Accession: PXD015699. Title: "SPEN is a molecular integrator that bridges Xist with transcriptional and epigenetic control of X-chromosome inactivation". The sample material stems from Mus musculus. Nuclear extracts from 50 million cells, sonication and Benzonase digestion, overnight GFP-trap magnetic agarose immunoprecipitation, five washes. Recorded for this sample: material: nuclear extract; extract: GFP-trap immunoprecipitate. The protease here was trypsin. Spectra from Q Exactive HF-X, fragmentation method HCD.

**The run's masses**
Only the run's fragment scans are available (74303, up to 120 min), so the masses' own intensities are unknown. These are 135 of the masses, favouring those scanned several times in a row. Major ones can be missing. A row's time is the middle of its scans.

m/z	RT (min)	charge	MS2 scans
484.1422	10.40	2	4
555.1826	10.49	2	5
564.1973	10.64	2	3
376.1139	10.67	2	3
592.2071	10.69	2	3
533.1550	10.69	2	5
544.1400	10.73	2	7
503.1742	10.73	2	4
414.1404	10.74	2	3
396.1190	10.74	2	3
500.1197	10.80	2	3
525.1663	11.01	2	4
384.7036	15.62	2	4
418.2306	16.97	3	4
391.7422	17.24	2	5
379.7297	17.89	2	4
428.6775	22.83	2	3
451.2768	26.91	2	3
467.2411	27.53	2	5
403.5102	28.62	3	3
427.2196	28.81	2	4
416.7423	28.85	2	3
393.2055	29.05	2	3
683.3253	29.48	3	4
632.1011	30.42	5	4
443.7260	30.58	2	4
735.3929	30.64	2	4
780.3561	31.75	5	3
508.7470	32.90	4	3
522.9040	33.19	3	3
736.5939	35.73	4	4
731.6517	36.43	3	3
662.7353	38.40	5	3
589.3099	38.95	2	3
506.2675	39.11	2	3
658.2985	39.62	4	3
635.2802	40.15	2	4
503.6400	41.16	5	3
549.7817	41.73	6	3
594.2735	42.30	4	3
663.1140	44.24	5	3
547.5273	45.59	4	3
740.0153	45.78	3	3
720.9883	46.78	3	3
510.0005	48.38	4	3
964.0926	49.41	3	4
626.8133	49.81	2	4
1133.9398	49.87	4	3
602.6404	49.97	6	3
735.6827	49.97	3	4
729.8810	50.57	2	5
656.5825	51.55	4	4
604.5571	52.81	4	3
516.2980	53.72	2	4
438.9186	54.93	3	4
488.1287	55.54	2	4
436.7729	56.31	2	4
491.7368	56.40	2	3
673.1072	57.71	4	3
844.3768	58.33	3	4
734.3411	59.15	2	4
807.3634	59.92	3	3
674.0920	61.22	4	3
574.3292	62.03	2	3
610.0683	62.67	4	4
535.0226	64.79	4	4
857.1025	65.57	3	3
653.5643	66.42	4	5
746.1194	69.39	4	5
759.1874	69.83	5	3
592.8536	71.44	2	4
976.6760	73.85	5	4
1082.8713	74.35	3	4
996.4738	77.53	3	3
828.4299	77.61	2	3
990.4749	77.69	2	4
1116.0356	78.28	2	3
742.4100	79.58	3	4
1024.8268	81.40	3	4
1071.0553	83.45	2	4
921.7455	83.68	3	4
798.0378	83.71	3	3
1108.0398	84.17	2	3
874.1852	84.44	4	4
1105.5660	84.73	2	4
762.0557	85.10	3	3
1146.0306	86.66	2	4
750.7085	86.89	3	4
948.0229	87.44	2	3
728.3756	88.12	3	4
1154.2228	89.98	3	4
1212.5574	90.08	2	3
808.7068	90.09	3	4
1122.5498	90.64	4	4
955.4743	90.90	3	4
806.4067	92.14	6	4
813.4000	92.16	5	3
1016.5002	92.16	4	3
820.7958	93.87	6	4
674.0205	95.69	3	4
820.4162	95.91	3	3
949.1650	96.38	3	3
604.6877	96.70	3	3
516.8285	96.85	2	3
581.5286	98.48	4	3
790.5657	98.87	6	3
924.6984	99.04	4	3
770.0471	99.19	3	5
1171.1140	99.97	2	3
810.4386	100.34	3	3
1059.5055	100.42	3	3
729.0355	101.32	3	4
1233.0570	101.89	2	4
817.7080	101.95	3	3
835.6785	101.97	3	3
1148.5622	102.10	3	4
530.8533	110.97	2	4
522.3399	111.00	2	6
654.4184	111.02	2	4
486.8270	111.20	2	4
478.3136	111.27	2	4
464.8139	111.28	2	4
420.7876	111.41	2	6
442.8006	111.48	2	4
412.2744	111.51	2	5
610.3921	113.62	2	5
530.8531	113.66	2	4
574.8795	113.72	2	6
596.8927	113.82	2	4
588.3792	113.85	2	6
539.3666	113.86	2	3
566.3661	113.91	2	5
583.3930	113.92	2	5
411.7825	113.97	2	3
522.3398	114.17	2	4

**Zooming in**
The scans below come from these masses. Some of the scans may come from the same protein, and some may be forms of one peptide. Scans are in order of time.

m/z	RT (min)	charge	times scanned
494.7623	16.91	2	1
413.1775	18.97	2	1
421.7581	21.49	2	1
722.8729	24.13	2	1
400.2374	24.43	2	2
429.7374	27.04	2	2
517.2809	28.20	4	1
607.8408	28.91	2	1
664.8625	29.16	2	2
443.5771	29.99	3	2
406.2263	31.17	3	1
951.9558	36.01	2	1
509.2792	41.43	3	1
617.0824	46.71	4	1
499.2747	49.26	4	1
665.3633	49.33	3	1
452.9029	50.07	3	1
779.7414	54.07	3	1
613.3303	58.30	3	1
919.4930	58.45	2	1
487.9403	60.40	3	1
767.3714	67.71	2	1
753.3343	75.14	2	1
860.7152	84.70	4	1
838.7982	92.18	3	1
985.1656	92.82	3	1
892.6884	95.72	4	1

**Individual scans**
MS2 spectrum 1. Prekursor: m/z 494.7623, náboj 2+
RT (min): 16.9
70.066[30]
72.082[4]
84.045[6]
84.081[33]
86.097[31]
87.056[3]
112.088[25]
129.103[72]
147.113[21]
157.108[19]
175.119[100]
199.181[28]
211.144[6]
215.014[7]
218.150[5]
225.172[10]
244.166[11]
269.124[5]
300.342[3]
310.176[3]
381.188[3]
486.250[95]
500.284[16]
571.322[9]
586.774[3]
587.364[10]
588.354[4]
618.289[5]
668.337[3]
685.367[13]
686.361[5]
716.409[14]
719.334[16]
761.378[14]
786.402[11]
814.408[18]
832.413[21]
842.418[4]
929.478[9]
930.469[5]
Proposed sequence: RLTEANER
Assignment confidence: almost certain, 99%
From: Gem-associated protein 5 (Gemin5, Q8BX17)
Peaks accounted for:
70.066[30] [n/a]
72.082[4] [n/a]
84.045[6] [immonium E-H2O]
84.081[33] [n/a]
86.097[31] [immonium L/I]
87.056[3] [immonium N]
112.088[25] [immonium R-NH3]
129.103[72] [n/a]
147.113[21] [n/a]
157.108[19] [y1-H2O]
175.119[100] [y1]
199.181[28] [n/a]
211.144[6] [n/a]
215.014[7] [n/a]
218.150[5] [n/a]
225.172[10] [n/a]
244.166[11] [n/a]
269.124[5] [n/a]
300.342[3] [n/a]
310.176[3] [n/a]
381.188[3] [n/a]
486.250[95] [precursor-NH3(2+)]
500.284[16] [b4]
571.322[9] [b5]
586.774[3] [n/a]
587.364[10] [n/a]
588.354[4] [n/a]
618.289[5] [y5]
668.337[3] [b6-NH3]
685.367[13] [b6]
686.361[5] [n/a]
716.409[14] [n/a]
719.334[16] [y6]
761.378[14] [n/a]
786.402[11] [n/a]
814.408[18] [b7]
832.413[21] [y7]
842.418[4] [n/a]
929.478[9] [n/a]
930.469[5] [n/a]

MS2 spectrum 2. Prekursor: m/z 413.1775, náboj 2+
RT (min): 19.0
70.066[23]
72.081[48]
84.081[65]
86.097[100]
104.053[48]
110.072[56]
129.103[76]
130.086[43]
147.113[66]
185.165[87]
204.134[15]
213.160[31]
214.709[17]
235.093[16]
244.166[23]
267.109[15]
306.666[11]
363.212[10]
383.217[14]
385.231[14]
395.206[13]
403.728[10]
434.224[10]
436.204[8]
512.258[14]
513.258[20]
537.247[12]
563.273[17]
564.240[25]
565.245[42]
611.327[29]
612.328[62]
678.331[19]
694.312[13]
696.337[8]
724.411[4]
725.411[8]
Proposed sequence: MMETEGK
Assignment confidence: almost certain, 99%
From: Gem-associated protein 5 (Gemin5, Q8BX17)
Peaks accounted for:
70.066[23] [n/a]
72.081[48] [n/a]
84.081[65] [immonium K-NH3]
86.097[100] [n/a]
104.053[48] [immonium M]
110.072[56] [n/a]
129.103[76] [y1-H2O]
130.086[43] [y1-NH3]
147.113[66] [y1]
185.165[87] [n/a]
204.134[15] [y2]
213.160[31] [n/a]
214.709[17] [n/a]
235.093[16] [a2]
244.166[23] [n/a]
267.109[15] [n/a]
306.666[11] [n/a]
363.212[10] [n/a]
383.217[14] [n/a]
385.231[14] [n/a]
395.206[13] [n/a]
403.728[10] [n/a]
434.224[10] [y4]
436.204[8] [n/a]
512.258[14] [n/a]
513.258[20] [n/a]
537.247[12] [n/a]
563.273[17] [y5]
564.240[25] [n/a]
565.245[42] [n/a]
611.327[29] [n/a]
612.328[62] [n/a]
678.331[19] [n/a]
694.312[13] [y6]
696.337[8] [n/a]
724.411[4] [n/a]
725.411[8] [n/a]

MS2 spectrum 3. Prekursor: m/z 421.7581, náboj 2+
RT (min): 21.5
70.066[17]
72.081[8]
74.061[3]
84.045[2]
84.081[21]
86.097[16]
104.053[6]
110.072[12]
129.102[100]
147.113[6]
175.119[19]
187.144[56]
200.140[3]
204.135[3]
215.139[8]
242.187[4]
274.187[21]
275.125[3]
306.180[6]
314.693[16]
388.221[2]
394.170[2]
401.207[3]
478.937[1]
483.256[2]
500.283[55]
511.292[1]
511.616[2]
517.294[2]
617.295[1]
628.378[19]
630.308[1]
Proposed sequence: TLKPEVR
Assignment confidence: highly likely, 95%
From: E3 SUMO-protein ligase PIAS4 (Pias4, Q9JM05)
Peaks accounted for:
70.066[17] [immonium P]
72.081[8] [immonium V]
74.061[3] [a1]
84.045[2] [immonium E-H2O]
84.081[21] [immonium K-NH3]
86.097[16] [immonium L/I]
104.053[6] [n/a]
110.072[12] [n/a]
129.102[100] [n/a]
147.113[6] [n/a]
175.119[19] [y1]
187.144[56] [a2]
200.140[3] [n/a]
204.135[3] [n/a]
215.139[8] [b2]
242.187[4] [int(LK)]
274.187[21] [y2]
275.125[3] [n/a]
306.180[6] [y5-NH3(2+)]
314.693[16] [y5(2+)]
388.221[2] [n/a]
394.170[2] [n/a]
401.207[3] [n/a]
478.937[1] [n/a]
483.256[2] [y4-NH3]
500.283[55] [y4]
511.292[1] [n/a]
511.616[2] [n/a]
517.294[2] [n/a]
617.295[1] [n/a]
628.378[19] [y5]
630.308[1] [n/a]

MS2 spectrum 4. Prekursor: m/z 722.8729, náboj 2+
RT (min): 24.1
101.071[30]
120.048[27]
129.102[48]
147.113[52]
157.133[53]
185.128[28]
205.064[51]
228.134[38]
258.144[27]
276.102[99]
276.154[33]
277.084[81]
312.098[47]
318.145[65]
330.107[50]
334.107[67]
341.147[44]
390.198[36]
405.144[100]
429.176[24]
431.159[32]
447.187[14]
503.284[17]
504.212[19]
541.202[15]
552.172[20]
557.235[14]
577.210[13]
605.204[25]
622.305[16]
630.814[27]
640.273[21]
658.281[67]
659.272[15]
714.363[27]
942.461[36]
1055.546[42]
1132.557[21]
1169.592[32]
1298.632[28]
Proposed sequence: ALQTERNELNEK
Assignment confidence: almost certain, 99%
From: Gamma-taxilin (Txlng, Q8BHN1)
Peaks accounted for:
101.071[30] [immonium Q]
120.048[27] [n/a]
129.102[48] [y1-H2O]
147.113[52] [y1]
157.133[53] [a2]
185.128[28] [b2]
205.064[51] [n/a]
228.134[38] [n/a]
258.144[27] [y2-H2O]
276.102[99] [n/a]
276.154[33] [y2]
277.084[81] [n/a]
312.098[47] [n/a]
318.145[65] [n/a]
330.107[50] [n/a]
334.107[67] [n/a]
341.147[44] [n/a]
390.198[36] [y3]
405.144[100] [n/a]
429.176[24] [n/a]
431.159[32] [n/a]
447.187[14] [n/a]
503.284[17] [y4]
504.212[19] [n/a]
541.202[15] [n/a]
552.172[20] [n/a]
557.235[14] [n/a]
577.210[13] [n/a]
605.204[25] [n/a]
622.305[16] [y10-NH3(2+)]
630.814[27] [y10(2+)]
640.273[21] [n/a]
658.281[67] [n/a]
659.272[15] [n/a]
714.363[27] [precursor-NH3(2+)]
942.461[36] [b8]
1055.546[42] [b9]
1132.557[21] [y9]
1169.592[32] [b10]
1298.632[28] [b11]

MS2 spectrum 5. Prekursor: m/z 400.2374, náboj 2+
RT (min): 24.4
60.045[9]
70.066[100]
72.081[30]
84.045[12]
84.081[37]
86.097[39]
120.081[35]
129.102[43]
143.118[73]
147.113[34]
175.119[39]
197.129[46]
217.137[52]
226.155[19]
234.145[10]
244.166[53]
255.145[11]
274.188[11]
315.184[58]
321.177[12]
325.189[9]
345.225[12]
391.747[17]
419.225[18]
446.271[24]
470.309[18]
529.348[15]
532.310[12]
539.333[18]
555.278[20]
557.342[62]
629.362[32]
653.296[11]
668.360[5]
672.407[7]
Proposed sequence: AVPLNASK
Assignment confidence: highly likely, 90%
From: Vesicle-associated membrane protein-associated protein A (Vapa, Q9WV55)
Peaks accounted for:
60.045[9] [immonium S]
70.066[100] [immonium P]
72.081[30] [immonium V]
84.045[12] [n/a]
84.081[37] [immonium K-NH3]
86.097[39] [immonium L/I]
120.081[35] [n/a]
129.102[43] [y1-H2O]
143.118[73] [a2]
147.113[34] [y1]
175.119[39] [n/a]
197.129[46] [int(VP)]
217.137[52] [n/a]
226.155[19] [n/a]
234.145[10] [y2]
244.166[53] [n/a]
255.145[11] [n/a]
274.188[11] [n/a]
315.184[58] [y6(2+)]
321.177[12] [n/a]
325.189[9] [int(PLN)]
345.225[12] [n/a]
391.747[17] [n/a]
419.225[18] [y4]
446.271[24] [n/a]
470.309[18] [n/a]
529.348[15] [n/a]
532.310[12] [y5]
539.333[18] [n/a]
555.278[20] [n/a]
557.342[62] [n/a]
629.362[32] [y6]
653.296[11] [n/a]
668.360[5] [n/a]
672.407[7] [n/a]

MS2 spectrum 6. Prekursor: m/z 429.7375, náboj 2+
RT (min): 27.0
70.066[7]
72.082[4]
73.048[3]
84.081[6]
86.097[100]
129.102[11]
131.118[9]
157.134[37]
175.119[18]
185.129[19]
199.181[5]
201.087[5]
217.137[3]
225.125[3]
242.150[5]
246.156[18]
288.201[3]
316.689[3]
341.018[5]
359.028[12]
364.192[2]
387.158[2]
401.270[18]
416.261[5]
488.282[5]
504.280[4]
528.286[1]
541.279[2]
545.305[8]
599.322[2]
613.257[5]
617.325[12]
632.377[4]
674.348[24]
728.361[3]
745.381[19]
Proposed sequence: LAEEQLR
Assignment confidence: almost certain, 99%
From: Arginine and glutamate-rich protein 1 (Arglu1, Q3UL36)
Peaks accounted for:
70.066[7] [n/a]
72.082[4] [n/a]
73.048[3] [n/a]
84.081[6] [n/a]
86.097[100] [immonium L/I]
129.102[11] [n/a]
131.118[9] [n/a]
157.134[37] [a2]
175.119[18] [y1]
185.129[19] [b2]
199.181[5] [n/a]
201.087[5] [int(AE)]
217.137[3] [n/a]
225.125[3] [n/a]
242.150[5] [int(QL)]
246.156[18] [n/a]
288.201[3] [y2]
316.689[3] [n/a]
341.018[5] [n/a]
359.028[12] [n/a]
364.192[2] [y6-H2O(2+)]
387.158[2] [n/a]
401.270[18] [n/a]
416.261[5] [y3]
488.282[5] [n/a]
504.280[4] [n/a]
528.286[1] [n/a]
541.279[2] [n/a]
545.305[8] [y4]
599.322[2] [n/a]
613.257[5] [n/a]
617.325[12] [n/a]
632.377[4] [n/a]
674.348[24] [y5]
728.361[3] [y6-NH3]
745.381[19] [y6]

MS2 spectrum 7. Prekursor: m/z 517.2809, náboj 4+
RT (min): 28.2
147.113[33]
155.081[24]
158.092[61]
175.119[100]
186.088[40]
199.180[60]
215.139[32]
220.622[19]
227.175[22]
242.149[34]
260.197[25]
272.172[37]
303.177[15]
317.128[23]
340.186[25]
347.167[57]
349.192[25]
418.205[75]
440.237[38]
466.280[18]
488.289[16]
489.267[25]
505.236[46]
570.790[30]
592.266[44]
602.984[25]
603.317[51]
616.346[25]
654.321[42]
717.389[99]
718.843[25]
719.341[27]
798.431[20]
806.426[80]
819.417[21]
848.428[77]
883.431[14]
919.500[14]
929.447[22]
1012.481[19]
Proposed sequence: LQQTTQLIKEADEKHQR
Assignment confidence: almost certain, 99%
From: Gamma-taxilin (Txlng, Q8BHN1)
Peaks accounted for:
147.113[33] [n/a]
155.081[24] [n/a]
158.092[61] [y1-NH3]
175.119[100] [y1]
186.088[40] [n/a]
199.180[60] [n/a]
215.139[32] [n/a]
220.622[19] [y3(2+)]
227.175[22] [n/a]
242.149[34] [b2]
260.197[25] [n/a]
272.172[37] [n/a]
303.177[15] [y2]
317.128[23] [n/a]
340.186[25] [y5-H2O(2+)]
347.167[57] [n/a]
349.192[25] [y5(2+)]
418.205[75] [n/a]
440.237[38] [y3]
466.280[18] [n/a]
488.289[16] [n/a]
489.267[25] [n/a]
505.236[46] [n/a]
570.790[30] [y9(2+)]
592.266[44] [n/a]
602.984[25] [n/a]
603.317[51] [n/a]
616.346[25] [n/a]
654.321[42] [n/a]
717.389[99] [n/a]
718.843[25] [n/a]
719.341[27] [n/a]
798.431[20] [y13(2+)]
806.426[80] [n/a]
819.417[21] [n/a]
848.428[77] [n/a]
883.431[14] [y7]
919.500[14] [n/a]
929.447[22] [n/a]
1012.481[19] [y8]

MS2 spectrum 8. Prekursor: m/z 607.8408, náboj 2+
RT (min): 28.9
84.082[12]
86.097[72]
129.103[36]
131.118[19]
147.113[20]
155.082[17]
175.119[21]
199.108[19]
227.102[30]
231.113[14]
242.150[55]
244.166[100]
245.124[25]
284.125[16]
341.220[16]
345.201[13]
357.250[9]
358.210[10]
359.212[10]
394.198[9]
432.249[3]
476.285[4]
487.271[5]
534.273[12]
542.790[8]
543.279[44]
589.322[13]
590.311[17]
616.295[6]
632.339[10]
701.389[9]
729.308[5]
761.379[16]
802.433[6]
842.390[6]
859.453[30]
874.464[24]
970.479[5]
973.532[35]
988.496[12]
Proposed sequence: IQVLEAEREK
Assignment confidence: almost certain, 99%
From: Centrosomal protein of 55 kDa (Cep55, Q8BT07)
Peaks accounted for:
84.082[12] [immonium K-NH3]
86.097[72] [immonium L/I]
129.103[36] [y1-H2O]
131.118[19] [n/a]
147.113[20] [y1]
155.082[17] [n/a]
175.119[21] [n/a]
199.108[19] [n/a]
227.102[30] [n/a]
231.113[14] [n/a]
242.150[55] [b2]
244.166[100] [n/a]
245.124[25] [n/a]
284.125[16] [n/a]
341.220[16] [b3]
345.201[13] [n/a]
357.250[9] [n/a]
358.210[10] [n/a]
359.212[10] [n/a]
394.198[9] [n/a]
432.249[3] [n/a]
476.285[4] [n/a]
487.271[5] [y8(2+)]
534.273[12] [n/a]
542.790[8] [y9-NH3(2+)]
543.279[44] [n/a]
589.322[13] [n/a]
590.311[17] [n/a]
616.295[6] [n/a]
632.339[10] [y5]
701.389[9] [n/a]
729.308[5] [n/a]
761.379[16] [y6]
802.433[6] [n/a]
842.390[6] [n/a]
859.453[30] [n/a]
874.464[24] [y7]
970.479[5] [n/a]
973.532[35] [y8]
988.496[12] [n/a]
Apparently also in the isolation window: AGPEGTSQEIPK, 2+, precursor 607.31. Ions: y2 = 244.166, y3 = 357.250, y6 = 701.389, y7 = 802.433, y8 = 859.453, y9 = 988.496

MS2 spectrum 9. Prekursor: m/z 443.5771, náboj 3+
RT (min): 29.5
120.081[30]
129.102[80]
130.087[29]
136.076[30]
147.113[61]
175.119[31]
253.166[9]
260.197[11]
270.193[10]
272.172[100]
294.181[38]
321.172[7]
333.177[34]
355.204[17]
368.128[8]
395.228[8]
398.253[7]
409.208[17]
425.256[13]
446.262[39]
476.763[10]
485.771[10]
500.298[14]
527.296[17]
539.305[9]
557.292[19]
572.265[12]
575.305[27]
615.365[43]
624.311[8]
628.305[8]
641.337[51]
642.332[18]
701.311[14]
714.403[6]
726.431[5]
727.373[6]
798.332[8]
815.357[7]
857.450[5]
Proposed sequence: LRQENIELGEK
Assignment confidence: almost certain, 99%
From: Gamma-taxilin (Txlng, Q8BHN1)
Peaks accounted for:
120.081[30] [n/a]
129.102[80] [y1-H2O]
130.087[29] [y1-NH3]
136.076[30] [n/a]
147.113[61] [y1]
175.119[31] [n/a]
253.166[9] [b2-NH3]
260.197[11] [n/a]
270.193[10] [b2]
272.172[100] [n/a]
294.181[38] [n/a]
321.172[7] [b5(2+)]
333.177[34] [y3]
355.204[17] [n/a]
368.128[8] [n/a]
395.228[8] [n/a]
398.253[7] [b3]
409.208[17] [n/a]
425.256[13] [n/a]
446.262[39] [y4]
476.763[10] [n/a]
485.771[10] [n/a]
500.298[14] [n/a]
527.296[17] [b4]
539.305[9] [n/a]
557.292[19] [y5-H2O]
572.265[12] [n/a]
575.305[27] [y5]
615.365[43] [n/a]
624.311[8] [b5-NH3]
628.305[8] [n/a]
641.337[51] [b5]
642.332[18] [n/a]
701.311[14] [n/a]
714.403[6] [n/a]
726.431[5] [n/a]
727.373[6] [n/a]
798.332[8] [n/a]
815.357[7] [n/a]
857.450[5] [n/a]

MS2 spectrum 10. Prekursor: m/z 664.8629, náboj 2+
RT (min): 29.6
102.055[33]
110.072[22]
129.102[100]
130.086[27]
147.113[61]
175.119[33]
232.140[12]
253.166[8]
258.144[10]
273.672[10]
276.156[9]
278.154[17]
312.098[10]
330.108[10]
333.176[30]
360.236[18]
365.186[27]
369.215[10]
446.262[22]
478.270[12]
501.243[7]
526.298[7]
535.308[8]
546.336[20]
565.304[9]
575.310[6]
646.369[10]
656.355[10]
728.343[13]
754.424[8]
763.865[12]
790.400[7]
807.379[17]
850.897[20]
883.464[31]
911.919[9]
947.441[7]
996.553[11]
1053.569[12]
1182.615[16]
The same neutral mass as scan 9, at another charge and at about the same time. Recurring here: that scan's y1, y3, y4 and y5.
Proposed sequence: LRQENIELGEK
Assignment confidence: almost certain, 99%
From: Gamma-taxilin (Txlng, Q8BHN1)
Peaks accounted for:
102.055[33] [immonium E]
110.072[22] [n/a]
129.102[100] [y1-H2O]
130.086[27] [y1-NH3]
147.113[61] [y1]
175.119[33] [n/a]
232.140[12] [n/a]
253.166[8] [b2-NH3]
258.144[10] [y2-H2O]
273.672[10] [n/a]
276.156[9] [y2]
278.154[17] [n/a]
312.098[10] [n/a]
330.108[10] [n/a]
333.176[30] [y3]
360.236[18] [n/a]
365.186[27] [n/a]
369.215[10] [n/a]
446.262[22] [y4]
478.270[12] [n/a]
501.243[7] [n/a]
526.298[7] [n/a]
535.308[8] [n/a]
546.336[20] [n/a]
565.304[9] [n/a]
575.310[6] [y5]
646.369[10] [n/a]
656.355[10] [precursor-NH3(2+)]
728.343[13] [n/a]
754.424[8] [b6]
763.865[12] [n/a]
790.400[7] [n/a]
807.379[17] [n/a]
850.897[20] [n/a]
883.464[31] [b7]
911.919[9] [n/a]
947.441[7] [n/a]
996.553[11] [b8]
1053.569[12] [b9]
1182.615[16] [b10]

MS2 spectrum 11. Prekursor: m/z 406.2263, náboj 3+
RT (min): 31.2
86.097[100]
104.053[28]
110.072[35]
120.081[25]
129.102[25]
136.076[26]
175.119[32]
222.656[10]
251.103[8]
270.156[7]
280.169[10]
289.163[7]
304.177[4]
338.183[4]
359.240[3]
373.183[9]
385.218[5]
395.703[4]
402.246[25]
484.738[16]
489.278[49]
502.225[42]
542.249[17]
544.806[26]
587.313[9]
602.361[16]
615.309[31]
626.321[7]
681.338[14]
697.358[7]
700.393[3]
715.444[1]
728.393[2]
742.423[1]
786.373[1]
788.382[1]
Proposed sequence: RSEELLSQVR
Assignment confidence: almost certain, 99%
From: Centrosomal protein of 55 kDa (Cep55, Q8BT07)
Peaks accounted for:
86.097[100] [immonium L/I]
104.053[28] [n/a]
110.072[35] [n/a]
120.081[25] [n/a]
129.102[25] [n/a]
136.076[26] [n/a]
175.119[32] [y1]
222.656[10] [n/a]
251.103[8] [n/a]
270.156[7] [n/a]
280.169[10] [n/a]
289.163[7] [n/a]
304.177[4] [n/a]
338.183[4] [n/a]
359.240[3] [n/a]
373.183[9] [b3]
385.218[5] [y3-NH3]
395.703[4] [n/a]
402.246[25] [y3]
484.738[16] [n/a]
489.278[49] [y4]
502.225[42] [b4]
542.249[17] [n/a]
544.806[26] [n/a]
587.313[9] [a5]
602.361[16] [y5]
615.309[31] [b5]
626.321[7] [n/a]
681.338[14] [n/a]
697.358[7] [n/a]
700.393[3] [a6]
715.444[1] [y6]
728.393[2] [b6]
742.423[1] [n/a]
786.373[1] [n/a]
788.382[1] [n/a]

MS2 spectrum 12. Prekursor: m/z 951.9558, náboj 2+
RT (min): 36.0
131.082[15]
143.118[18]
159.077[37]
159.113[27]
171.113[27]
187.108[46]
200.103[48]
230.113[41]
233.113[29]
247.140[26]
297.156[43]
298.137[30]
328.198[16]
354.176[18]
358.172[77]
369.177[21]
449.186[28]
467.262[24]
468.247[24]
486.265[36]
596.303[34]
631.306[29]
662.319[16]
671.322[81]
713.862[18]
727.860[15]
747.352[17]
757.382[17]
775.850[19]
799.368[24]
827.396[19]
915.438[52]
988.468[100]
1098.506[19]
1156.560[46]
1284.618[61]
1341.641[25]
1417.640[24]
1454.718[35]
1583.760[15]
Proposed sequence: SAAQKPSSSGSPAQGIESVD
Assignment confidence: almost certain, 99%
From: Gamma-taxilin (Txlng, Q8BHN1)
Peaks accounted for:
131.082[15] [a2]
143.118[18] [int(GI-CO)]
159.077[37] [b2]
159.113[27] [int(SV-CO)]
171.113[27] [int(GI)]
187.108[46] [int(SV)]
200.103[48] [int(AQ)]
230.113[41] [b3]
233.113[29] [y2]
247.140[26] [n/a]
297.156[43] [int(PAQ)]
298.137[30] [n/a]
328.198[16] [int(AQK)]
354.176[18] [int(PAQG)]
358.172[77] [b4]
369.177[21] [n/a]
449.186[28] [y4]
467.262[24] [int(PAQGI)]
468.247[24] [n/a]
486.265[36] [b5]
596.303[34] [int(PAQGIE)]
631.306[29] [n/a]
662.319[16] [b15-H2O(2+)]
671.322[81] [b15(2+)]
713.862[18] [n/a]
727.860[15] [b16(2+)]
747.352[17] [y7]
757.382[17] [b8]
775.850[19] [n/a]
799.368[24] [n/a]
827.396[19] [b9-NH3]
915.438[52] [y9]
988.468[100] [b11]
1098.506[19] [n/a]
1156.560[46] [b13]
1284.618[61] [b14]
1341.641[25] [b15]
1417.640[24] [y15]
1454.718[35] [b16]
1583.760[15] [b17]

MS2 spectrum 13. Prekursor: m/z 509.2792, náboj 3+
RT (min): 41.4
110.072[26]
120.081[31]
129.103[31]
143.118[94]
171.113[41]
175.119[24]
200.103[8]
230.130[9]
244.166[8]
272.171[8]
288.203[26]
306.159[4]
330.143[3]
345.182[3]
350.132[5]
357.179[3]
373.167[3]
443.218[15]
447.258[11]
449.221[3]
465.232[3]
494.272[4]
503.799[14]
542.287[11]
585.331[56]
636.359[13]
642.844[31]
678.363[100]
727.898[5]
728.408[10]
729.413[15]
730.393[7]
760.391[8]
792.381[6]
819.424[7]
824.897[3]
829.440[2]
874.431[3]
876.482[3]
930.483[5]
Proposed sequence: AVADYLTRPHLGGR
Assignment confidence: almost certain, 99%
From: Transcription factor AP-2 gamma (Tfap2c, Q61312)
Peaks accounted for:
110.072[26] [immonium H]
120.081[31] [n/a]
129.103[31] [n/a]
143.118[94] [a2]
171.113[41] [b2]
175.119[24] [y1]
200.103[8] [n/a]
230.130[9] [n/a]
244.166[8] [n/a]
272.171[8] [n/a]
288.203[26] [n/a]
306.159[4] [n/a]
330.143[3] [n/a]
345.182[3] [n/a]
350.132[5] [int(ADY)]
357.179[3] [b4]
373.167[3] [n/a]
443.218[15] [n/a]
447.258[11] [y8(2+)]
449.221[3] [n/a]
465.232[3] [n/a]
494.272[4] [b9(2+)]
503.799[14] [y9(2+)]
542.287[11] [n/a]
585.331[56] [y10(2+)]
636.359[13] [y6]
642.844[31] [y11(2+)]
678.363[100] [y12(2+)]
727.898[5] [y13(2+)]
728.408[10] [n/a]
729.413[15] [n/a]
730.393[7] [n/a]
760.391[8] [n/a]
792.381[6] [n/a]
819.424[7] [n/a]
824.897[3] [n/a]
829.440[2] [n/a]
874.431[3] [n/a]
876.482[3] [y8-NH3]
930.483[5] [n/a]

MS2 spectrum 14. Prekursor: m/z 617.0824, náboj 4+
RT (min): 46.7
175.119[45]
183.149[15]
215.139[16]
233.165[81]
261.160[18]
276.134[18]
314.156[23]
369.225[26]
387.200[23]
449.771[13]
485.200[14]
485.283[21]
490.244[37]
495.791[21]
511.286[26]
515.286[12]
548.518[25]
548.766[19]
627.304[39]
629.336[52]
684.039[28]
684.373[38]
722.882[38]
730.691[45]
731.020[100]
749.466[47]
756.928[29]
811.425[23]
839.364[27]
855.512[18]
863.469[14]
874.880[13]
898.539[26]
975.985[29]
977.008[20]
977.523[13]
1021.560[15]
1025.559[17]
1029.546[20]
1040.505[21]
Proposed sequence: KSAEPGPQAPRPLDPLALHSMPR
Assignment confidence: highly likely, 90%
From: E3 SUMO-protein ligase PIAS4 (Pias4, Q9JM05)
Peaks accounted for:
175.119[45] [y1]
183.149[15] [n/a]
215.139[16] [n/a]
233.165[81] [n/a]
261.160[18] [n/a]
276.134[18] [n/a]
314.156[23] [y5(2+)]
369.225[26] [n/a]
387.200[23] [n/a]
449.771[13] [n/a]
485.200[14] [n/a]
485.283[21] [n/a]
490.244[37] [y4]
495.791[21] [n/a]
511.286[26] [y9(2+)]
515.286[12] [n/a]
548.518[25] [n/a]
548.766[19] [n/a]
627.304[39] [y5]
629.336[52] [n/a]
684.039[28] [y19(3+)]
684.373[38] [y19(3+) isotope]
722.882[38] [b14(2+)]
730.691[45] [n/a]
731.020[100] [n/a]
749.466[47] [n/a]
756.928[29] [n/a]
811.425[23] [y7]
839.364[27] [n/a]
855.512[18] [n/a]
863.469[14] [b17(2+)]
874.880[13] [n/a]
898.539[26] [n/a]
975.985[29] [n/a]
977.008[20] [n/a]
977.523[13] [n/a]
1021.560[15] [y9]
1025.559[17] [y19(2+)]
1029.546[20] [n/a]
1040.505[21] [n/a]

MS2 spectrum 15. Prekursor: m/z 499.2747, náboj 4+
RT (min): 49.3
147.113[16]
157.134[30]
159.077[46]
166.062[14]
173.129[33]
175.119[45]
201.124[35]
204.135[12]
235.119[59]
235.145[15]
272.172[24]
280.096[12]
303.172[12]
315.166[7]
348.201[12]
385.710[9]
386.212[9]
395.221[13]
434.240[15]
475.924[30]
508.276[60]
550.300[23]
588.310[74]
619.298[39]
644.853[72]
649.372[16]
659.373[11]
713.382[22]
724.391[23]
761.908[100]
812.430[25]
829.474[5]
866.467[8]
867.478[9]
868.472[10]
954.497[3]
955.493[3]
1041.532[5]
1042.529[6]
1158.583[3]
Proposed sequence: SASLIPHISGLEGGSVSARR
Assignment confidence: highly likely, 90%
From: Transcription factor AP-2 gamma (Tfap2c, Q61312)
Peaks accounted for:
147.113[16] [n/a]
157.134[30] [n/a]
159.077[46] [b2]
166.062[14] [n/a]
173.129[33] [int(SL-CO)]
175.119[45] [y1]
201.124[35] [int(SL)]
204.135[12] [n/a]
235.119[59] [int(PH)]
235.145[15] [n/a]
272.172[24] [n/a]
280.096[12] [n/a]
303.172[12] [n/a]
315.166[7] [n/a]
348.201[12] [int(IPH)]
385.710[9] [n/a]
386.212[9] [y8-H2O(2+)]
395.221[13] [y8(2+)]
434.240[15] [n/a]
475.924[30] [y14(3+)]
508.276[60] [y15(3+)]
550.300[23] [n/a]
588.310[74] [y12(2+)]
619.298[39] [n/a]
644.853[72] [y13(2+)]
649.372[16] [n/a]
659.373[11] [n/a]
713.382[22] [y14(2+)]
724.391[23] [n/a]
761.908[100] [y15(2+)]
812.430[25] [n/a]
829.474[5] [n/a]
866.467[8] [n/a]
867.478[9] [n/a]
868.472[10] [n/a]
954.497[3] [n/a]
955.493[3] [n/a]
1041.532[5] [n/a]
1042.529[6] [n/a]
1158.583[3] [y12-NH3]

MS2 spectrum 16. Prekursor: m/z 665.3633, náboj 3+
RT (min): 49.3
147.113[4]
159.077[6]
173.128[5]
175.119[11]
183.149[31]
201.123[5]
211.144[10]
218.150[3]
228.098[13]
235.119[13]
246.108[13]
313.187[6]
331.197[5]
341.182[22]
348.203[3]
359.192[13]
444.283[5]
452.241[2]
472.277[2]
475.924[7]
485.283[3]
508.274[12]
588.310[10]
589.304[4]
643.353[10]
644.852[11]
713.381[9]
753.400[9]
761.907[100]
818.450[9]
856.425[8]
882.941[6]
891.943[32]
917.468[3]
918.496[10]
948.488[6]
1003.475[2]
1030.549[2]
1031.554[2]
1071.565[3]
Same neutral mass as scan 15, at another charge and at about the same time. Recurring here: that scan's b2, y1, y12(2+), y13(2+), y14(2+) and y15(2+).
Proposed sequence: SASLIPHISGLEGGSVSARR
Assignment confidence: almost certain, 99%
From: Transcription factor AP-2 gamma (Tfap2c, Q61312)
Peaks accounted for:
147.113[4] [n/a]
159.077[6] [b2]
173.128[5] [int(SL-CO)]
175.119[11] [y1]
183.149[31] [int(IP-CO)]
201.123[5] [int(SL)]
211.144[10] [int(IP)]
218.150[3] [n/a]
228.098[13] [b3-H2O]
235.119[13] [int(PH)]
246.108[13] [b3]
313.187[6] [n/a]
331.197[5] [a4]
341.182[22] [b4-H2O]
348.203[3] [int(IPH)]
359.192[13] [b4]
444.283[5] [a5]
452.241[2] [n/a]
472.277[2] [b5]
475.924[7] [n/a]
485.283[3] [n/a]
508.274[12] [n/a]
588.310[10] [y12(2+)]
589.304[4] [n/a]
643.353[10] [n/a]
644.852[11] [y13(2+)]
713.381[9] [y14(2+)]
753.400[9] [b16(2+)]
761.907[100] [y15(2+)]
818.450[9] [y16(2+)]
856.425[8] [n/a]
882.941[6] [n/a]
891.943[32] [n/a]
917.468[3] [n/a]
918.496[10] [n/a]
948.488[6] [n/a]
1003.475[2] [n/a]
1030.549[2] [n/a]
1031.554[2] [y10]
1071.565[3] [n/a]

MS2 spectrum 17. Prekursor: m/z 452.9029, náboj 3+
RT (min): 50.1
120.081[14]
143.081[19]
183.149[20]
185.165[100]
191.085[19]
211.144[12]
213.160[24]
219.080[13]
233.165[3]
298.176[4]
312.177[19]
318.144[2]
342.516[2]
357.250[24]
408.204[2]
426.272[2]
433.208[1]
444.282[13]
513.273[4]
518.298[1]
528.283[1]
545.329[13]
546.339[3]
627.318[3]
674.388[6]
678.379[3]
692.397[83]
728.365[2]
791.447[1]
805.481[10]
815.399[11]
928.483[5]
Proposed sequence: SMLPLSTSLDHR
Assignment confidence: almost certain, 99%
From: Gem-associated protein 5 (Gemin5, Q8BX17)
Peaks accounted for:
120.081[14] [n/a]
143.081[19] [n/a]
183.149[20] [n/a]
185.165[100] [n/a]
191.085[19] [a2]
211.144[12] [n/a]
213.160[24] [n/a]
219.080[13] [b2]
233.165[3] [n/a]
298.176[4] [n/a]
312.177[19] [y2]
318.144[2] [n/a]
342.516[2] [y9(3+)]
357.250[24] [n/a]
408.204[2] [y7(2+)]
426.272[2] [n/a]
433.208[1] [n/a]
444.282[13] [n/a]
513.273[4] [y9(2+)]
518.298[1] [n/a]
528.283[1] [n/a]
545.329[13] [n/a]
546.339[3] [n/a]
627.318[3] [y5]
674.388[6] [n/a]
678.379[3] [n/a]
692.397[83] [n/a]
728.365[2] [y6]
791.447[1] [n/a]
805.481[10] [n/a]
815.399[11] [y7]
928.483[5] [y8]
Apparently also in the isolation window: VIFTSPIK, 2+, precursor 452.78. Ions: b2 = 213.160, y3 = 357.250, y4 = 444.282, y5 = 545.329, y6 = 692.397, y7 = 805.481

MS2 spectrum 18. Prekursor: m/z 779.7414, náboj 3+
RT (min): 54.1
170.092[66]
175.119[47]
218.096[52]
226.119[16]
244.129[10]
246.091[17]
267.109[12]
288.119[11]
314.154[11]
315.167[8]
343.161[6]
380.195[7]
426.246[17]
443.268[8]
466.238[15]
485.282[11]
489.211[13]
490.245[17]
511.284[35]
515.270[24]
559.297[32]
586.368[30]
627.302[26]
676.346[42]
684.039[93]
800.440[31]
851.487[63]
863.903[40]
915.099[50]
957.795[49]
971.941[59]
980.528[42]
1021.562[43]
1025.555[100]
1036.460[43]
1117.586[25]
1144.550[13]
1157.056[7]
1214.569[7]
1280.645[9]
Relative to scan 14, the neutral mass is about 128.10 Da lighter. Recurring here: that scan's y1, y4, y5, y5(2+), y9, y9(2+), y19(2+) and y19(3+).
Proposed sequence: SAEPGPQAPRPLDPLALHSMPR
Assignment confidence: highly likely, 90%
From: E3 SUMO-protein ligase PIAS4 (Pias4, Q9JM05)
Peaks accounted for:
170.092[66] [n/a]
175.119[47] [y1]
218.096[52] [n/a]
226.119[16] [n/a]
244.129[10] [n/a]
246.091[17] [n/a]
267.109[12] [n/a]
288.119[11] [b3]
314.154[11] [y5(2+)]
315.167[8] [n/a]
343.161[6] [n/a]
380.195[7] [int(PGPQ)]
426.246[17] [n/a]
443.268[8] [n/a]
466.238[15] [n/a]
485.282[11] [n/a]
489.211[13] [n/a]
490.245[17] [y4]
511.284[35] [y9(2+)]
515.270[24] [n/a]
559.297[32] [n/a]
586.368[30] [n/a]
627.302[26] [y5]
676.346[42] [n/a]
684.039[93] [y19(3+)]
800.440[31] [y14(2+)]
851.487[63] [n/a]
863.903[40] [n/a]
915.099[50] [n/a]
957.795[49] [n/a]
971.941[59] [n/a]
980.528[42] [n/a]
1021.562[43] [y9]
1025.555[100] [y19(2+)]
1036.460[43] [n/a]
1117.586[25] [n/a]
1144.550[13] [n/a]
1157.056[7] [n/a]
1214.569[7] [n/a]
1280.645[9] [n/a]

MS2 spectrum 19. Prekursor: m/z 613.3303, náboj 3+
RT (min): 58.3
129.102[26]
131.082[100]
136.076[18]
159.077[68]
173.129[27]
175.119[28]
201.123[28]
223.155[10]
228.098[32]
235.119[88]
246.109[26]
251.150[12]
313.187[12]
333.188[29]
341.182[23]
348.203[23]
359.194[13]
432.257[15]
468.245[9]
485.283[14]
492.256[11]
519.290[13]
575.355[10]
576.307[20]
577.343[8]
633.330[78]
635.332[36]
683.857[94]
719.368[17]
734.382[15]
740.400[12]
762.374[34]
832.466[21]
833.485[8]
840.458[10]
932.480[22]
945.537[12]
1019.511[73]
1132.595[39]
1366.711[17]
Against scan 16, this peptide measures about 156.10 Da lighter. Recurring here: that scan's b2, b3, b4 and y1. Shifted by that mass, divided by the ion's charge: that scan's y14(2+) to 635.332 (y13(2+) here), y15(2+) to 683.857 (y14(2+) here), y16(2+) to 740.400 (y15(2+) here).
Proposed sequence: SASLIPHISGLEGGSVSAR
Assignment confidence: almost certain, 99%
From: Transcription factor AP-2 gamma (Tfap2c, Q61312)
Peaks accounted for:
129.102[26] [n/a]
131.082[100] [a2]
136.076[18] [n/a]
159.077[68] [b2]
173.129[27] [int(SL-CO)]
175.119[28] [y1]
201.123[28] [int(SL)]
223.155[10] [int(HI-CO)]
228.098[32] [b3-H2O]
235.119[88] [int(PH)]
246.109[26] [b3]
251.150[12] [int(HI)]
313.187[12] [n/a]
333.188[29] [y3]
341.182[23] [b4-H2O]
348.203[23] [int(IPH)]
359.194[13] [b4]
432.257[15] [y4]
468.245[9] [n/a]
485.283[14] [n/a]
492.256[11] [int(PHISG)]
519.290[13] [y5]
575.355[10] [n/a]
576.307[20] [y6]
577.343[8] [n/a]
633.330[78] [y7]
635.332[36] [y13(2+)]
683.857[94] [y14(2+)]
719.368[17] [n/a]
734.382[15] [n/a]
740.400[12] [y15(2+)]
762.374[34] [y8]
832.466[21] [n/a]
833.485[8] [n/a]
840.458[10] [y17(2+)]
932.480[22] [y10]
945.537[12] [n/a]
1019.511[73] [y11]
1132.595[39] [y12]
1366.711[17] [y14]

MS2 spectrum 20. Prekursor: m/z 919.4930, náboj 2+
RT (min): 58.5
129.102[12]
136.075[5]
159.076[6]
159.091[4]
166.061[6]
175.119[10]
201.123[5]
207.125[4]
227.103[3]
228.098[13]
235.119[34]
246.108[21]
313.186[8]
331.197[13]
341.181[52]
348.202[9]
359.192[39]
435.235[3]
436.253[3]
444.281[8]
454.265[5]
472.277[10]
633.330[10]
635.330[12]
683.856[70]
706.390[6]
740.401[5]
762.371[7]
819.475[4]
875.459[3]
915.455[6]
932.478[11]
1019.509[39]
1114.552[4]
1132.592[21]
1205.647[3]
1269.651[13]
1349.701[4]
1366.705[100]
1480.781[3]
Same neutral mass as scan 19, at another charge and at about the same time. Recurring here: that scan's y8, y10, y11, y12, y13(2+), y14, y14(2+) and y15(2+).
Proposed sequence: SASLIPHISGLEGGSVSAR
Assignment confidence: almost certain, 99%
From: Transcription factor AP-2 gamma (Tfap2c, Q61312)
Peaks accounted for:
129.102[12] [n/a]
136.075[5] [n/a]
159.076[6] [b2]
159.091[4] [n/a]
166.061[6] [n/a]
175.119[10] [y1]
201.123[5] [int(SL)]
207.125[4] [int(PH-CO)]
227.103[3] [n/a]
228.098[13] [b3-H2O]
235.119[34] [int(PH)]
246.108[21] [b3]
313.186[8] [n/a]
331.197[13] [a4]
341.181[52] [b4-H2O]
348.202[9] [int(IPH)]
359.192[39] [b4]
435.235[3] [int(PHIS)]
436.253[3] [n/a]
444.281[8] [a5]
454.265[5] [b5-H2O]
472.277[10] [b5]
633.330[10] [y7]
635.330[12] [y13(2+)]
683.856[70] [y14(2+)]
706.390[6] [b7]
740.401[5] [y15(2+)]
762.371[7] [y8]
819.475[4] [b8]
875.459[3] [y9]
915.455[6] [y10-NH3]
932.478[11] [y10]
1019.509[39] [y11]
1114.552[4] [n/a]
1132.592[21] [y12]
1205.647[3] [b12]
1269.651[13] [y13]
1349.701[4] [n/a]
1366.705[100] [y14]
1480.781[3] [n/a]

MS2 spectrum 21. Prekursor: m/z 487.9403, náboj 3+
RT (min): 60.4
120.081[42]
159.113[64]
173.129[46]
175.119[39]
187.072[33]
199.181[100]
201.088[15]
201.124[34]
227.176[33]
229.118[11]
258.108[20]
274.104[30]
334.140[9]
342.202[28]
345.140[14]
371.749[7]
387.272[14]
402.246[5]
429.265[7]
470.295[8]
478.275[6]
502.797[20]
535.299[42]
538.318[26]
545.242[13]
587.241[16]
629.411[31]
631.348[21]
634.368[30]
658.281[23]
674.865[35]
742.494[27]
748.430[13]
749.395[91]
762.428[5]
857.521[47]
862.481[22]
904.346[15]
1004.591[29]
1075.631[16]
Proposed sequence: LSGEAFDINKLVR
Assignment confidence: almost certain, 99%
From: Gem-associated protein 5 (Gemin5, Q8BX17)
Peaks accounted for:
120.081[42] [immonium F]
159.113[64] [n/a]
173.129[46] [a2]
175.119[39] [y1]
187.072[33] [int(GE)]
199.181[100] [n/a]
201.088[15] [int(EA)]
201.124[34] [b2]
227.176[33] [n/a]
229.118[11] [int(DI)]
258.108[20] [int(GEA)]
274.104[30] [int(SGE)]
334.140[9] [int(AFD)]
342.202[28] [n/a]
345.140[14] [int(SGEA)]
371.749[7] [y6(2+)]
387.272[14] [y3]
402.246[5] [n/a]
429.265[7] [y7(2+)]
470.295[8] [n/a]
478.275[6] [n/a]
502.797[20] [y8(2+)]
535.299[42] [n/a]
538.318[26] [y9(2+)]
545.242[13] [n/a]
587.241[16] [n/a]
629.411[31] [y5]
631.348[21] [y11(2+)]
634.368[30] [n/a]
658.281[23] [n/a]
674.865[35] [y12(2+)]
742.494[27] [y6]
748.430[13] [n/a]
749.395[91] [n/a]
762.428[5] [n/a]
857.521[47] [y7]
862.481[22] [n/a]
904.346[15] [n/a]
1004.591[29] [y8]
1075.631[16] [y9]
Apparently also in the isolation window: ILDVGFVGR, 2+, precursor 488.28. Ions: b2 = 227.176, b3 = 342.202, y4 = 478.275, y5 = 535.299, y6 = 634.368, y7 = 749.395, y8 = 862.481

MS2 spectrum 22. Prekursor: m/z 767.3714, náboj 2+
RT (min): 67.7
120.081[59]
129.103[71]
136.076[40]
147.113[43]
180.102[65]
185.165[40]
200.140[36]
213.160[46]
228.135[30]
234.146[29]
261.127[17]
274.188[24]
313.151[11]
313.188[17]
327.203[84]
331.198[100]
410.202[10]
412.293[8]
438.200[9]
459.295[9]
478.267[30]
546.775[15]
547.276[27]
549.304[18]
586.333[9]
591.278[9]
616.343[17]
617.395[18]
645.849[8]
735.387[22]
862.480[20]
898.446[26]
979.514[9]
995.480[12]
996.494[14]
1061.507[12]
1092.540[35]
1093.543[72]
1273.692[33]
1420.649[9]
Proposed sequence: IGTSNYYWAFPSK
Assignment confidence: almost certain, 99%
From: Meiotic nuclear division protein 1 homolog (Mnd1, Q8K396)
Peaks accounted for:
120.081[59] [immonium F]
129.103[71] [y1-H2O]
136.076[40] [immonium Y]
147.113[43] [y1]
180.102[65] [n/a]
185.165[40] [n/a]
200.140[36] [n/a]
213.160[46] [n/a]
228.135[30] [n/a]
234.146[29] [y2]
261.127[17] [n/a]
274.188[24] [n/a]
313.151[11] [n/a]
313.188[17] [y3-H2O]
327.203[84] [n/a]
331.198[100] [y3]
410.202[10] [n/a]
412.293[8] [n/a]
438.200[9] [n/a]
459.295[9] [n/a]
478.267[30] [y4]
546.775[15] [n/a]
547.276[27] [n/a]
549.304[18] [y5]
586.333[9] [n/a]
591.278[9] [n/a]
616.343[17] [n/a]
617.395[18] [n/a]
645.849[8] [n/a]
735.387[22] [y6]
862.480[20] [n/a]
898.446[26] [y7]
979.514[9] [n/a]
995.480[12] [n/a]
996.494[14] [n/a]
1061.507[12] [y8]
1092.540[35] [n/a]
1093.543[72] [n/a]
1273.692[33] [n/a]
1420.649[9] [y12]

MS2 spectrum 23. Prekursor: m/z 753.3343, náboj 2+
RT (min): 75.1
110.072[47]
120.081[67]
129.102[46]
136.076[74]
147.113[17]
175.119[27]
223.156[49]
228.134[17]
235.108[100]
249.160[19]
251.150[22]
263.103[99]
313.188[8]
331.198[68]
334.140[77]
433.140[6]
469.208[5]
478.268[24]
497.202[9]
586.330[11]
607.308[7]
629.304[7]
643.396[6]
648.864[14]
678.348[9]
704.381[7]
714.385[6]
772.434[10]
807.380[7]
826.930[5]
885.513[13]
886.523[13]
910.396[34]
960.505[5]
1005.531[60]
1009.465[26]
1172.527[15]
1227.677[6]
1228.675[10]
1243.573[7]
Proposed sequence: DFAYVCEAEFPSK
Assignment confidence: almost certain, 99%
From: Transcription factor AP-2 gamma (Tfap2c, Q61312)
Peaks accounted for:
110.072[47] [n/a]
120.081[67] [immonium F]
129.102[46] [y1-H2O]
136.076[74] [immonium Y]
147.113[17] [y1]
175.119[27] [n/a]
223.156[49] [n/a]
228.134[17] [n/a]
235.108[100] [a2]
249.160[19] [n/a]
251.150[22] [n/a]
263.103[99] [b2]
313.188[8] [y3-H2O]
331.198[68] [y3]
334.140[77] [b3]
433.140[6] [int(CEAE)]
469.208[5] [a4]
478.268[24] [y4]
497.202[9] [b4]
586.330[11] [n/a]
607.308[7] [y5]
629.304[7] [n/a]
643.396[6] [n/a]
648.864[14] [n/a]
678.348[9] [y6]
704.381[7] [n/a]
714.385[6] [n/a]
772.434[10] [n/a]
807.380[7] [y7]
826.930[5] [n/a]
885.513[13] [n/a]
886.523[13] [n/a]
910.396[34] [y8]
960.505[5] [n/a]
1005.531[60] [n/a]
1009.465[26] [y9]
1172.527[15] [y10]
1227.677[6] [n/a]
1228.675[10] [n/a]
1243.573[7] [y11]

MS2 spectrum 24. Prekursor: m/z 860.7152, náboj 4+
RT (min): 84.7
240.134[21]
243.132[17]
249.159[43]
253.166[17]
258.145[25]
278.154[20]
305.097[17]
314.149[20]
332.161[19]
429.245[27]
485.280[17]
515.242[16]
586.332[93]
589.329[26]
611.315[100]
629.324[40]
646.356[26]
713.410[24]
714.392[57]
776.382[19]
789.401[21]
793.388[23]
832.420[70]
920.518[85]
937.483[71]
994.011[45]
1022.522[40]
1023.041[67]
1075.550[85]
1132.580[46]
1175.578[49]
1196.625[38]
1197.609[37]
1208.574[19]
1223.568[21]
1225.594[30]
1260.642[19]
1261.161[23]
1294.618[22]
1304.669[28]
Proposed sequence: LRPEDPVLKELYLSWGSILERDGHYAIAAK
Assignment confidence: about even, 60%
Not ruled out: something else, about even, 40%
From: Gem-associated protein 5 (Gemin5, Q8BX17), if the peptide is right
Peaks accounted for:
240.134[21] [b4-NH3(2+)]
243.132[17] [n/a]
249.159[43] [n/a]
253.166[17] [b2-NH3]
258.145[25] [int(GSI)]
278.154[20] [n/a]
305.097[17] [n/a]
314.149[20] [n/a]
332.161[19] [n/a]
429.245[27] [n/a]
485.280[17] [b12(3+)]
515.242[16] [n/a]
586.332[93] [n/a]
589.329[26] [b10(2+)]
611.315[100] [b5]
629.324[40] [n/a]
646.356[26] [n/a]
713.410[24] [n/a]
714.392[57] [n/a]
776.382[19] [n/a]
789.401[21] [n/a]
793.388[23] [n/a]
832.420[70] [n/a]
920.518[85] [b8]
937.483[71] [y17(2+)]
994.011[45] [y18(2+)]
1022.522[40] [n/a]
1023.041[67] [n/a]
1075.550[85] [y19(2+)]
1132.580[46] [n/a]
1175.578[49] [n/a]
1196.625[38] [y21(2+)]
1197.609[37] [n/a]
1208.574[19] [n/a]
1223.568[21] [n/a]
1225.594[30] [n/a]
1260.642[19] [y22(2+)]
1261.161[23] [n/a]
1294.618[22] [n/a]
1304.669[28] [n/a]

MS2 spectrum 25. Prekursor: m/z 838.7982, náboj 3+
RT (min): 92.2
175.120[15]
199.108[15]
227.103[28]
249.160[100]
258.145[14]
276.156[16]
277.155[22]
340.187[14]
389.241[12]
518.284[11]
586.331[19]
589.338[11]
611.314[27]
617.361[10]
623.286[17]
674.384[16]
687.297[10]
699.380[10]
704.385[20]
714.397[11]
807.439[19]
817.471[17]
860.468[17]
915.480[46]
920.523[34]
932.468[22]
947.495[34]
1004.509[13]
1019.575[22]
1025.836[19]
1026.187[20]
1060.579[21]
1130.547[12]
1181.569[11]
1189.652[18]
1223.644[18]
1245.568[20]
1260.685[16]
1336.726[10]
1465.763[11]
Proposed sequence: LRPEDPVLKELYLSWGSILER via the M+1 peak
Assignment confidence: almost certain, 99%
From: Gem-associated protein 5 (Gemin5, Q8BX17)
Peaks accounted for:
175.120[15] [y1]
199.108[15] [n/a]
227.103[28] [n/a]
249.160[100] [n/a]
258.145[14] [int(GSI)]
276.156[16] [n/a]
277.155[22] [n/a]
340.187[14] [n/a]
389.241[12] [n/a]
518.284[11] [n/a]
586.331[19] [n/a]
589.338[11] [b10(2+)]
611.314[27] [b5]
617.361[10] [y5]
623.286[17] [n/a]
674.384[16] [y6]
687.297[10] [n/a]
699.380[10] [n/a]
704.385[20] [n/a]
714.397[11] [n/a]
807.439[19] [b7]
817.471[17] [n/a]
860.468[17] [y7]
915.480[46] [n/a]
920.523[34] [b8]
932.468[22] [n/a]
947.495[34] [y8]
1004.509[13] [n/a]
1019.575[22] [n/a]
1025.836[19] [n/a]
1026.187[20] [n/a]
1060.579[21] [y9]
1130.547[12] [n/a]
1181.569[11] [n/a]
1189.652[18] [n/a]
1223.644[18] [y10]
1245.568[20] [n/a]
1260.685[16] [n/a]
1336.726[10] [y11]
1465.763[11] [y12]

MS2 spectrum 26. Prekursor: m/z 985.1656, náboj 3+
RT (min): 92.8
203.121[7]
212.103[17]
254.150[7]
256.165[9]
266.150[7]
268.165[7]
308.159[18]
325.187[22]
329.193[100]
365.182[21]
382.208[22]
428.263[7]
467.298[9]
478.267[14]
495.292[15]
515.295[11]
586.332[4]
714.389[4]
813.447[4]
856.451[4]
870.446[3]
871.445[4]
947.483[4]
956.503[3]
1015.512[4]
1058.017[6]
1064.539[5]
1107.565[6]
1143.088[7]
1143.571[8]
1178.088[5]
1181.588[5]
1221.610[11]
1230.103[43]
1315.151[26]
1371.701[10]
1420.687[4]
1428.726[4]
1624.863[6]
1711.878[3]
Proposed sequence: NPLGLPCQKDLVGVVM(ox)NPSE(-h2o)VFCSVPGR
Assignment confidence: less likely, 10%
Not ruled out: NPLGLPCQKD(-h2o)LVGVVM(ox)NPSEVFCSVPGR, less likely, 10%; NPLGLPCQKDLVGVVM(ox)NPS(-h2o)EVFCSVPGR, less likely, 10%; something else, more likely than not, 70%
Localization is not certain.
From: Transcription factor AP-2 gamma (Tfap2c, Q61312), if the peptide is right
Peaks accounted for under the best match:
203.121[7] [n/a]
212.103[17] [b2]
254.150[7] [int(VPG)]
256.165[9] [int(VGV)]
266.150[7] [n/a]
268.165[7] [int(PLG)]
308.159[18] [b3-NH3]
325.187[22] [b3]
329.193[100] [y3]
365.182[21] [b4-NH3]
382.208[22] [b4]
428.263[7] [y4]
467.298[9] [a5]
478.267[14] [b5-NH3]
495.292[15] [b5]
515.295[11] [y5]
586.332[4] [n/a]
714.389[4] [n/a]
813.447[4] [n/a]
856.451[4] [n/a]
870.446[3] [n/a]
871.445[4] [n/a]
947.483[4] [n/a]
956.503[3] [n/a]
1015.512[4] [n/a]
1058.017[6] [n/a]
1064.539[5] [n/a]
1107.565[6] [n/a]
1143.088[7] [n/a]
1143.571[8] [n/a]
1178.088[5] [n/a]
1181.588[5] [n/a]
1221.610[11] [n/a]
1230.103[43] [y23(2+)]
1315.151[26] [y25(2+)]
1371.701[10] [y26(2+)]
1420.687[4] [n/a]
1428.726[4] [n/a]
1624.863[6] [n/a]
1711.878[3] [n/a]

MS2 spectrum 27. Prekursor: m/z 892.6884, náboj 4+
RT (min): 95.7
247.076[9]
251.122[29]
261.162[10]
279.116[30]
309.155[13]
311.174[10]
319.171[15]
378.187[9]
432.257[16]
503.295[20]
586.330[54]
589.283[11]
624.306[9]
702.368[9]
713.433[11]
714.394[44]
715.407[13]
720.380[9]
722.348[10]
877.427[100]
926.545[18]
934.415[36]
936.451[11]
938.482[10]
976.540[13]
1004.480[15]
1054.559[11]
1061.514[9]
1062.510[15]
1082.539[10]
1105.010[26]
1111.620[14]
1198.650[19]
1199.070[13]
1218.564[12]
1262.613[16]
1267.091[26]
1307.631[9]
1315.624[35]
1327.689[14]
Proposed sequence: FMVQTIFAPPNISDMEAVWKEAKPDELMDSK
Assignment confidence: highly likely, 90%
From: Vesicle-associated membrane protein-associated protein A (Vapa, Q9WV55)
Peaks accounted for:
247.076[9] [int(DM)]
251.122[29] [a2]
261.162[10] [int(IF)]
279.116[30] [b2]
309.155[13] [int(PPN)]
311.174[10] [n/a]
319.171[15] [n/a]
378.187[9] [b3]
432.257[16] [n/a]
503.295[20] [n/a]
586.330[54] [n/a]
589.283[11] [b5-H2O]
624.306[9] [n/a]
702.368[9] [b6-H2O]
713.433[11] [n/a]
714.394[44] [n/a]
715.407[13] [n/a]
720.380[9] [b6]
722.348[10] [y6]
877.427[100] [y23(3+)]
926.545[18] [n/a]
934.415[36] [y8]
936.451[11] [n/a]
938.482[10] [b8]
976.540[13] [n/a]
1004.480[15] [n/a]
1054.559[11] [n/a]
1061.514[9] [y18(2+)]
1062.510[15] [y9]
1082.539[10] [n/a]
1105.010[26] [y19(2+)]
1111.620[14] [n/a]
1198.650[19] [n/a]
1199.070[13] [n/a]
1218.564[12] [y21(2+)]
1262.613[16] [y11]
1267.091[26] [y22(2+)]
1307.631[9] [n/a]
1315.624[35] [y23(2+)]
1327.689[14] [n/a]

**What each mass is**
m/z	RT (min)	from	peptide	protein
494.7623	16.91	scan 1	RLTEANER	Gemin5
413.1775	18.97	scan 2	MMETEGK	Gemin5
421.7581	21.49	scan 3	TLKPEVR	Pias4
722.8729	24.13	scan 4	ALQTERNELNEK	Txlng
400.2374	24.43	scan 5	AVPLNASK	Vapa
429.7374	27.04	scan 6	LAEEQLR	Arglu1
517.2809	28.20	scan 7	LQQTTQLIKEADEKHQR	Txlng
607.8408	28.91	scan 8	IQVLEAEREK	Cep55
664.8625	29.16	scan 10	LRQENIELGEK	Txlng
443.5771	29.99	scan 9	LRQENIELGEK	Txlng
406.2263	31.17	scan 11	RSEELLSQVR	Cep55
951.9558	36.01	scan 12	SAAQKPSSSGSPAQGIESVD	Txlng
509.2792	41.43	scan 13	AVADYLTRPHLGGR	Tfap2c
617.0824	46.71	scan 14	KSAEPGPQAPRPLDPLALHSMPR	Pias4
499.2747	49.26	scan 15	SASLIPHISGLEGGSVSARR	Tfap2c
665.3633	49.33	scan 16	SASLIPHISGLEGGSVSARR	Tfap2c
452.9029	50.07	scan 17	SMLPLSTSLDHR	Gemin5
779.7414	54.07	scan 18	SAEPGPQAPRPLDPLALHSMPR	Pias4
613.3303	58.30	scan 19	SASLIPHISGLEGGSVSAR	Tfap2c
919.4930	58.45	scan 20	SASLIPHISGLEGGSVSAR	Tfap2c
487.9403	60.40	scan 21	LSGEAFDINKLVR	Gemin5
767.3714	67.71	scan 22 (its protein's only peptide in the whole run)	IGTSNYYWAFPSK	Mnd1 (rests on one peptide)
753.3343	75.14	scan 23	DFAYVCEAEFPSK	Tfap2c
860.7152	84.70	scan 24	LRPEDPVLKELYLSWGSILERDGHYAIAAK (uncertain)	Gemin5, if the peptide is right
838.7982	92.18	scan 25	LRPEDPVLKELYLSWGSILER via the M+1 peak	Gemin5
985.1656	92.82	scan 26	NPLGLPCQKDLVGVVM(ox)NPSE(-h2o)VFCSVPGR (only a guess)	Tfap2c, if the peptide is right
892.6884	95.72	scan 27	FMVQTIFAPPNISDMEAVWKEAKPDELMDSK	Vapa

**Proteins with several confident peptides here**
- Scans 1, 2, 17, 21 and 25: 5 peptides of Gem-associated protein 5 (Gemin5, Q8BX17). These scans cover residues 515-527, 845-856, 904-910, 1014-1034 and 1431-1438 of its 1502 residues. Scan 24 may belong here too.
- Scans 3, 14 and 18: 3 peptides of E3 SUMO-protein ligase PIAS4 (Pias4, Q9JM05). These scans cover residues 69-91 and 119-125 of its 507 residues.
- Scans 4, 7, 9, 10 and 12: 4 peptides of Gamma-taxilin (Txlng, Q8BHN1). These scans cover residues 265-275, 308-324, 440-451 and 505-524 of its 524 residues.
- Scans 5 and 27: 2 peptides of Vesicle-associated membrane protein-associated protein A (Vapa, Q9WV55). These scans cover residues 95-125 and 147-154 of its 249 residues.
- Scans 8 and 11: 2 peptides of Centrosomal protein of 55 kDa (Cep55, Q8BT07). These scans cover residues 63-72 and 323-332 of its 462 residues.
- Scans 13, 15, 16, 19, 20 and 23: 4 peptides of Transcription factor AP-2 gamma (Tfap2c, Q61312). These scans cover residues 121-140 and 315-341 of its 449 residues. Scan 26 may belong here too.